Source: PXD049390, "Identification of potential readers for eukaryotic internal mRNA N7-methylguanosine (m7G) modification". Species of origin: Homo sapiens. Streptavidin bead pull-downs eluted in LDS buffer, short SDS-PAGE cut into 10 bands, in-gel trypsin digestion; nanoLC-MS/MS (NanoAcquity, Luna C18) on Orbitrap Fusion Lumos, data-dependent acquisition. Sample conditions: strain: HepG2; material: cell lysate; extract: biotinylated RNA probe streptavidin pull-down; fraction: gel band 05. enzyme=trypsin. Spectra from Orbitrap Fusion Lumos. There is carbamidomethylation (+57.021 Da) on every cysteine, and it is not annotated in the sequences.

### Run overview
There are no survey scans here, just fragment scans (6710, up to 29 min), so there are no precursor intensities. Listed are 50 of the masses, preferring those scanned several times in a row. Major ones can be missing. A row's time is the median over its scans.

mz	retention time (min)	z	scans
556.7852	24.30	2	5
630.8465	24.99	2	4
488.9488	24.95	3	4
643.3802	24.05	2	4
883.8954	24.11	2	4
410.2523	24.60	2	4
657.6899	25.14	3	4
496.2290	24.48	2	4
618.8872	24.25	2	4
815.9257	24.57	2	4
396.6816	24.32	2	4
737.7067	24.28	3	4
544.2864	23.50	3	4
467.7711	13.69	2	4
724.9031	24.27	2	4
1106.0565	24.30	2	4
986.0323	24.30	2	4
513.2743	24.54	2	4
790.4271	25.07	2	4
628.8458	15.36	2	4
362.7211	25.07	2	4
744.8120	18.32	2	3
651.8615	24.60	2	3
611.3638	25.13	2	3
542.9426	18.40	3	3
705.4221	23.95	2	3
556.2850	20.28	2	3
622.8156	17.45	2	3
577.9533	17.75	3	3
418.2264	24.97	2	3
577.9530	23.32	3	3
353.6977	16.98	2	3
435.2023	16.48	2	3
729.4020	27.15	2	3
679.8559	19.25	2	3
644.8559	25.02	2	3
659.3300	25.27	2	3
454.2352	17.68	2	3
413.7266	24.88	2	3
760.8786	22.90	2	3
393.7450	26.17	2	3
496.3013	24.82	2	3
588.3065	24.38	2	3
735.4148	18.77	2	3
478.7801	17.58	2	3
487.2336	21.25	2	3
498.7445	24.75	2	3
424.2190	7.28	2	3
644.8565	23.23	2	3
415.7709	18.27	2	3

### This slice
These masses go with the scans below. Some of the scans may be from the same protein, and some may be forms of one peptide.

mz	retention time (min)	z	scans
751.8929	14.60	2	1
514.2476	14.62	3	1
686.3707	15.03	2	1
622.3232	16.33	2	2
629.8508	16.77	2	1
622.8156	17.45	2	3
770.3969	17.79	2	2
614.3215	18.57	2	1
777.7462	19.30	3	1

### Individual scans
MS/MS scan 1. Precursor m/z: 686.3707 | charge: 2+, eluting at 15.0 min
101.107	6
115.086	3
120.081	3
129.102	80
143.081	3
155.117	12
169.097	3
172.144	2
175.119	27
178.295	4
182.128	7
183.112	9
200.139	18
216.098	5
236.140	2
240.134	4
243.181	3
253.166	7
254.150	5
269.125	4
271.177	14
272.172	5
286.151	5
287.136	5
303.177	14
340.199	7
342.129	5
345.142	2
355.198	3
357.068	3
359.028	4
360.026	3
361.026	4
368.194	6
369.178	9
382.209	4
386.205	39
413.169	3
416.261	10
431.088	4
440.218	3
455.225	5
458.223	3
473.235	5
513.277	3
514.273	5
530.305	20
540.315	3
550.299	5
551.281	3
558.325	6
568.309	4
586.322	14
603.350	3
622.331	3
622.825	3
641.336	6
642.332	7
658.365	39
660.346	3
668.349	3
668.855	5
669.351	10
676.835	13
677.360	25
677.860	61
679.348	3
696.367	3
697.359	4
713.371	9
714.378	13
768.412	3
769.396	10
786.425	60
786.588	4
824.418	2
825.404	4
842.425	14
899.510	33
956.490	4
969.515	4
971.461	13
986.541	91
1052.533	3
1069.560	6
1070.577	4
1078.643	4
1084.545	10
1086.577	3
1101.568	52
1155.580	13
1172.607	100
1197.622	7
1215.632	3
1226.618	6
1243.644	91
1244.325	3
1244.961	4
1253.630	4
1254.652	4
Assignments: a1 101.107, internal AA-CO 115.086, internal AA 143.081, a2 172.144, y1 175.119, b2-H2O 182.128, b2-NH3 183.112, b2 200.139, a3 243.181, b3-H2O 253.166, b3-NH3 254.150, b3 271.177, y2-NH3 286.151, y2 303.177, internal AADS 345.142, b4-H2O 368.194, b4-NH3 369.178, b4 386.205, y3 416.261, b5-H2O 455.225, b5 473.235, y4-NH3 513.277, y4 530.305, y9++ 551.281, a6 558.325, b6-H2O 568.309, b6 586.322, y11++ 622.331, y5-NH3 641.336, y5 658.365, prec-H2O++ 677.360, prec-NH3++ 677.860, b7-H2O 696.367, b7-NH3 697.359, b7 714.378, y6-NH3 769.396, y6 786.425, b8-H2O 824.418, b8-NH3 825.404, b8 842.425, y7 899.510, b9 956.490, y8-NH3 969.515, y8 986.541, b10-NH3 1052.533, b10 1069.560, y9-NH3 1084.545, y9 1101.568, y10-NH3 1155.580, y10 1172.607, b11 1197.622, y11-NH3 1226.618, y11 1243.644
Sequence: KAADSLQQNLQR (99%)

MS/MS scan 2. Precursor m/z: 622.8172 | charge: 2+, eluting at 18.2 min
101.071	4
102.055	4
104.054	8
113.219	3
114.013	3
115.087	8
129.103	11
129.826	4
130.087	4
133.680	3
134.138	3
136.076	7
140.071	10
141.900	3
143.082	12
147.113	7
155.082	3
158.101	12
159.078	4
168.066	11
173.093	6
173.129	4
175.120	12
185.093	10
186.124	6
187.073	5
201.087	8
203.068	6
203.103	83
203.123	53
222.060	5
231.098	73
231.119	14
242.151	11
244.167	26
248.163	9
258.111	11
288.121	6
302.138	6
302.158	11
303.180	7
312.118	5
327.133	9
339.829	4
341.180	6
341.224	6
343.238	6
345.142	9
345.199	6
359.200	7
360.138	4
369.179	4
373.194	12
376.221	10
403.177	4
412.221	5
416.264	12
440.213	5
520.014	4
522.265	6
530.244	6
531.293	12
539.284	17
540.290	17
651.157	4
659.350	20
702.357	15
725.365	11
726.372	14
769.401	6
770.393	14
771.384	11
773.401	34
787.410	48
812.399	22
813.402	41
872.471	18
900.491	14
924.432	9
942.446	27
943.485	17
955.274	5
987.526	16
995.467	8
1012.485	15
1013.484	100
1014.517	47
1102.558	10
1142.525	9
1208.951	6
Compared with scan 1, the neutral mass is about 127.11 Da lighter. The peaks in common include scan 1's y1, y2 and y3. Moved by the same mass: scan 1's b10 to 942.446 (b9 here).
Assignments: Imm-Q 101.071, a2 115.087, b2 143.082, y1 175.120, b3 258.111, y2 303.180, b4-H2O 327.133, b4 345.142, y3 416.264, b5-H2O 440.213, y4 531.293, y5 659.350, y6-NH3 770.393, y6 787.410, y7 900.491, b9 942.446, y8 987.526, y9 1102.558
Sequence: AADSLQQN[+0.9840]LQR (95%)

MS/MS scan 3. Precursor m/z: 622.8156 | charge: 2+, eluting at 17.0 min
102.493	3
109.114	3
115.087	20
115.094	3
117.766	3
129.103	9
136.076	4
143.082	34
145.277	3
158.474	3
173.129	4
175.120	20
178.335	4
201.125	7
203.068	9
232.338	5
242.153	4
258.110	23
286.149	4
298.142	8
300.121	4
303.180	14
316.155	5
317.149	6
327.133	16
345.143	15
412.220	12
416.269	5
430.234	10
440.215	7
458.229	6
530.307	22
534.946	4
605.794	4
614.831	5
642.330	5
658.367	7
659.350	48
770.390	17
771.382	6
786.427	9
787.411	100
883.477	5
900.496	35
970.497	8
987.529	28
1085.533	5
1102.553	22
The same precursor as scan 2. A modification may sit on another residue here, which would move the fragments between the two sites. Recurring here: that scan's y1, y2, y3, y5, y6, y7, y8 and y9.
Assignments: a2 115.087, b2 143.082, internal SL-CO 173.129, y1 175.120, internal SL 201.125, internal DS 203.068, internal LQ 242.153, b3 258.110, y2-NH3 286.149, internal DSL-H2O 298.142, y2 303.180, internal DSL 316.155, a4 317.149, b4-H2O 327.133, b4 345.143, y3 416.269, a5 430.234, b5-H2O 440.215, b5 458.229, y4 530.307, y5-NH3 642.330, y5 659.350, y6-NH3 770.390, y6 787.411, y7-NH3 883.477, y7 900.496, y8-NH3 970.497, y8 987.529, y9-NH3 1085.533, y9 1102.553
Sequence: AADSLQQ[+0.9840]NLQR (95%)

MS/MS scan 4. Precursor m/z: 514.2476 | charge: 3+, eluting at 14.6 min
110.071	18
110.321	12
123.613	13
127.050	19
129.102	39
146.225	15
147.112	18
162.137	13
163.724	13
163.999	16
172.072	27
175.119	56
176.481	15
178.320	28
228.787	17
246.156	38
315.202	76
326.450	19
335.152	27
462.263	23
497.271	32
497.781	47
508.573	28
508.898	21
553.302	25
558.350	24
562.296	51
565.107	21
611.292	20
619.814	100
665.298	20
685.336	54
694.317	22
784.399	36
Assignments: Imm-H 110.071, b2 172.072, y1 175.119, y7++ 462.263, y8++ 497.781, prec-NH3+++ 508.573, y9-H2O++ 553.302, y4 558.350, y9++ 562.296, y10++ 619.814, y11++ 685.336
Sequence: GNMDEAHIDQVRR (99%)

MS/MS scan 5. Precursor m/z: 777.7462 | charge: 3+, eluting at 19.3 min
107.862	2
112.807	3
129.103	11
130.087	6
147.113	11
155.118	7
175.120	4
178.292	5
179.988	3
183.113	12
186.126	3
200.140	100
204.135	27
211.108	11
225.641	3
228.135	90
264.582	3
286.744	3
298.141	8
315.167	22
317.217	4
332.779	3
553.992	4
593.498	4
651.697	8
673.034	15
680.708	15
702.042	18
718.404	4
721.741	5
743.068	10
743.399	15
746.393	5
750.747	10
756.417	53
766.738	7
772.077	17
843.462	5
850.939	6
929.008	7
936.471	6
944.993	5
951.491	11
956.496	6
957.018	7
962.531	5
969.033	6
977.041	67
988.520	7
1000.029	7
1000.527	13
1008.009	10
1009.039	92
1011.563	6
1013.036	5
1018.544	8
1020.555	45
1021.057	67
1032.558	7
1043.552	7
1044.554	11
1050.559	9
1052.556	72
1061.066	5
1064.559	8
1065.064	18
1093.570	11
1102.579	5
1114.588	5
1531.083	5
Assignments: y1-H2O 129.103, y1-NH3 130.087, y1 147.113, y2-H2O 186.126, a2 200.140, y2 204.135, b2-NH3 211.108, b2 228.135, b3-NH3 298.141, b3 315.167, y3 317.217, y20+++ 702.042, y7 746.393, prec-CH4SO+++ 756.417, prec-NH3+++ 772.077, y16++ 843.462, y9-NH3 956.496, y19-CH4SO++ 977.041, y19-H2O++ 1000.029, y19-NH3++ 1000.527, b19++ 1008.009, y19++ 1009.039, y20-CH4SO++ 1020.555, y20-CH4SO++ iso1 1021.057, y20-H2O++ 1043.552, y20++ 1052.556, b20++ 1064.559, b20++ iso1 1065.064
Sequence: NLSPSFSRPASTIARPNM[+15.9949]ALGK (90%)

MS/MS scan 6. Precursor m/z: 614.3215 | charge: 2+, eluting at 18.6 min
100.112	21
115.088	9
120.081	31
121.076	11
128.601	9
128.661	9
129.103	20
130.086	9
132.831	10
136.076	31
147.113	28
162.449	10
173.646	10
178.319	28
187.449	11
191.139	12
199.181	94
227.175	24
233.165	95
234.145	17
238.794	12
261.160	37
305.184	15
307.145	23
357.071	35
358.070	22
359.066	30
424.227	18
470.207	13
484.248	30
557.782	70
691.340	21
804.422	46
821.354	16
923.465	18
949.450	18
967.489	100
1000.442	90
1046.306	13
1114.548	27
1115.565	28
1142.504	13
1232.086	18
Assignments: Imm-F 120.081, y1-H2O 129.103, y1-NH3 130.086, Imm-Y 136.076, y1 147.113, a2 233.165, y2 234.145, b2 261.160, y3 305.184, b3 424.227, y8++ 484.248, y9++ 557.782, y6 691.340, y7 804.422, b7 923.465, y8 967.489, y9 1114.548
Sequence: IFYIDRN[+0.9840]ASK (99%)

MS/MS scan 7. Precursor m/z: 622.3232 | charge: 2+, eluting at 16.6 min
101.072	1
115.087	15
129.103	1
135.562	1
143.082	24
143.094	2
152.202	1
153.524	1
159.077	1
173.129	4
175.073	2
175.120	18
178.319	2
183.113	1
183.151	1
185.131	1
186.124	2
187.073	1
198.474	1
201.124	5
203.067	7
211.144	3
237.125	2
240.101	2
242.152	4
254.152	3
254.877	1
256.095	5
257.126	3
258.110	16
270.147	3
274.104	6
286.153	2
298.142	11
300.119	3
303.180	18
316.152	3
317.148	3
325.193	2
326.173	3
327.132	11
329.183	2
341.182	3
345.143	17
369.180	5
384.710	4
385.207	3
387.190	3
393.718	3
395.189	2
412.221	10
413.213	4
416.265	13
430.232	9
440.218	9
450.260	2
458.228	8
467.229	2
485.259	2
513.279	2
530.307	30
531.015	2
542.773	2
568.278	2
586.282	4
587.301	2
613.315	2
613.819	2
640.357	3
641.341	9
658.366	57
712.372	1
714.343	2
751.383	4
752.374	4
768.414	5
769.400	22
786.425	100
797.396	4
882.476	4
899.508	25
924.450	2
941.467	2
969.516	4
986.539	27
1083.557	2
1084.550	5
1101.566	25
Relative to scan 3, the neutral mass is about 0.98 Da lighter. Recurring here: that scan's b2, b3, b4, b5, y1, y2, y3 and y4. Moved by the same mass: that scan's y5 to 658.366, y6 to 786.425, y7 to 899.508, y8 to 986.539, y9 to 1101.566.
Assignments: Imm-Q 101.072, a2 115.087, b2 143.082, internal AD-CO 159.077, internal SL-CO 173.129, internal DS-CO 175.073, y1 175.120, internal SL-H2O 183.113, internal AD 187.073, internal SL 201.124, internal DS 203.067, b3-H2O 240.101, internal LQ 242.152, internal ADS-H2O 256.095, internal QQ 257.126, b3 258.110, internal ADS 274.104, y2-NH3 286.153, internal DSL-H2O 298.142, y2 303.180, internal DSL 316.152, a4 317.148, b4-H2O 327.132, internal SLQ 329.183, b4 345.143, y6-NH3++ 385.207, internal ADSL 387.190, y6++ 393.718, y3 416.265, a5 430.232, b5-H2O 440.218, y7++ 450.260, b5 458.228, y8-NH3++ 485.259, y4-NH3 513.279, y4 530.307, y9-NH3++ 542.773, b6-H2O 568.278, b6 586.282, prec-H2O++ 613.315, prec-NH3++ 613.819, y5-NH3 641.341, y5 658.366, b7 714.343, y6-NH3 769.400, y6 786.425, y7-NH3 882.476, y7 899.508, b9-NH3 924.450, b9 941.467, y8-NH3 969.516, y8 986.539, y9-H2O 1083.557, y9-NH3 1084.550, y9 1101.566
Sequence: AADSLQQNLQR (99%)

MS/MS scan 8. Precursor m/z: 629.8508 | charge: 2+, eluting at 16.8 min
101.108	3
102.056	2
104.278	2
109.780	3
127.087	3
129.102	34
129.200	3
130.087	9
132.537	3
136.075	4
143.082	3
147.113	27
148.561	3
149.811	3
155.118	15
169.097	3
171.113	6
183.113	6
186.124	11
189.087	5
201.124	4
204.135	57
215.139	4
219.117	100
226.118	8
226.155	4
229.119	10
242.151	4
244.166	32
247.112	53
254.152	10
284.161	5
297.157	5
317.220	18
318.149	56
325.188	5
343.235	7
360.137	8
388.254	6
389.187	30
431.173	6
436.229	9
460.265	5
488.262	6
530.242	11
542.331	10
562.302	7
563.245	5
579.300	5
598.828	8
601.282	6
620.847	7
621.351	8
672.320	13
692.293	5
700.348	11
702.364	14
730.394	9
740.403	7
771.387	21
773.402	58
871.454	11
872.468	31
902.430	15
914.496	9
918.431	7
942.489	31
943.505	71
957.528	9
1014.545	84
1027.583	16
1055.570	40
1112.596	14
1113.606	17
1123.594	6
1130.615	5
Against scan 5, the neutral mass is about 1072.53 Da lighter. The peaks in common include scan 5's y1, y2 and y3.
Assignments: Imm-K 101.108, y1-H2O 129.102, y1-NH3 130.087, y1 147.113, y2-H2O 186.124, b2 189.087, y2 204.135, internal ALG 242.151, b3-H2O 284.161, y3 317.220, y4 388.254, b8++ 436.229, prec-H2O++ 620.847, prec-H2O++ iso1 621.351, y7 730.394, b7 740.403, b8 871.454, a9 914.496, b9 942.489, y9 957.528, b10 1055.570, b11 1112.596, b11 iso1 1113.606
Sequence: STIARPNMALGK (98%)

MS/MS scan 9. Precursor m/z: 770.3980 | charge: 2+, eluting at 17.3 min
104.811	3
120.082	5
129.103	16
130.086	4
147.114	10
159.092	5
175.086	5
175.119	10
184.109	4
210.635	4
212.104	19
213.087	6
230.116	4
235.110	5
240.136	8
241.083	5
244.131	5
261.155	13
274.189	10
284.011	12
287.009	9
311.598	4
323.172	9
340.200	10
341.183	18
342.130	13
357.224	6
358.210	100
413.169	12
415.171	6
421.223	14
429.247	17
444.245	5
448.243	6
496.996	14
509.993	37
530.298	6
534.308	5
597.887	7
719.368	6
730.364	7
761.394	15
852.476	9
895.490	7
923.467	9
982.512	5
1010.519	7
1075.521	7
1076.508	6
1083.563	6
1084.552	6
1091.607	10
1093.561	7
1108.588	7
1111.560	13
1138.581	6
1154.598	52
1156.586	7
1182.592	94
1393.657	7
Assignments: Imm-F 120.082, y1-H2O 129.103, y1-NH3 130.086, y1 147.114, internal PN-CO 184.109, internal PN 212.104, internal FS 235.110, y2-NH3 244.131, y2 261.155, y3-H2O 340.200, y3-NH3 341.183, y3 358.210, b3 421.223, y4 429.247, y5 530.298, prec-H2O++ 761.394, b9 923.467, a10 982.512, b10 1010.519, a11 1083.563, b11-H2O 1093.561, b11 1111.560, a12 1154.598, b12 1182.592
Sequence: YSR[+14.0157]GAGLGFSTAPNK (85%)

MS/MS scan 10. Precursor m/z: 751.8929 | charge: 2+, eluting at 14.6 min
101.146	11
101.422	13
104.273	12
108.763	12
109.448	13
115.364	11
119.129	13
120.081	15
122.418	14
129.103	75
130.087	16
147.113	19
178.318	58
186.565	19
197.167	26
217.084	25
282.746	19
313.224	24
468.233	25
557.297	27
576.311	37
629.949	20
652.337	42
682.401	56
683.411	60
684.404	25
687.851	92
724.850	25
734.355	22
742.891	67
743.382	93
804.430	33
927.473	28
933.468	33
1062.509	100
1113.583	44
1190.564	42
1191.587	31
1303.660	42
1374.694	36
Assignments: y1-H2O 129.103, y1-NH3 130.087, y1 147.113, internal ES 217.084, b3 313.224, y5 576.311, y11++ 652.337, y12++ 687.851, prec-H2O++ 742.891, prec-NH3++ 743.382, y7 804.430, b8 927.473, y8 933.468, y9 1062.509, y10 1190.564, y11 1303.660, y12 1374.694
Sequence: KALQEEIDRESGK (99%)

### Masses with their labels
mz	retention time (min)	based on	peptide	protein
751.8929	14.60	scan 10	KALQEEIDRESGK	KNOP1
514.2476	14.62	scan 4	GNMDEAHIDQVRR	KNOP1
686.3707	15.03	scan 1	KAADSLQQNLQR	KNOP1
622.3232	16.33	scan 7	AADSLQQNLQR	KNOP1
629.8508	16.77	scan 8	STIARPNMALGK	KNOP1
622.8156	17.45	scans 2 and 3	AADSLQQN[+0.9840]LQR	KNOP1
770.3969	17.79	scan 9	YSR[+14.0157]GAGLGFSTAPNK	KNOP1
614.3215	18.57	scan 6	IFYIDRN[+0.9840]ASK	KNOP1
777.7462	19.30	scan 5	NLSPSFSRPASTIARPNM[+15.9949]ALGK	KNOP1

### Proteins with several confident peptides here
- Scans 1, 2, 3, 4, 5, 6, 7, 8, 9 and 10: 8 peptides of Lysine-rich nucleolar protein 1 (KNOP1, Q1ED39). These scans cover residues 320-345, 385-418 and 428-452 of its 458 residues.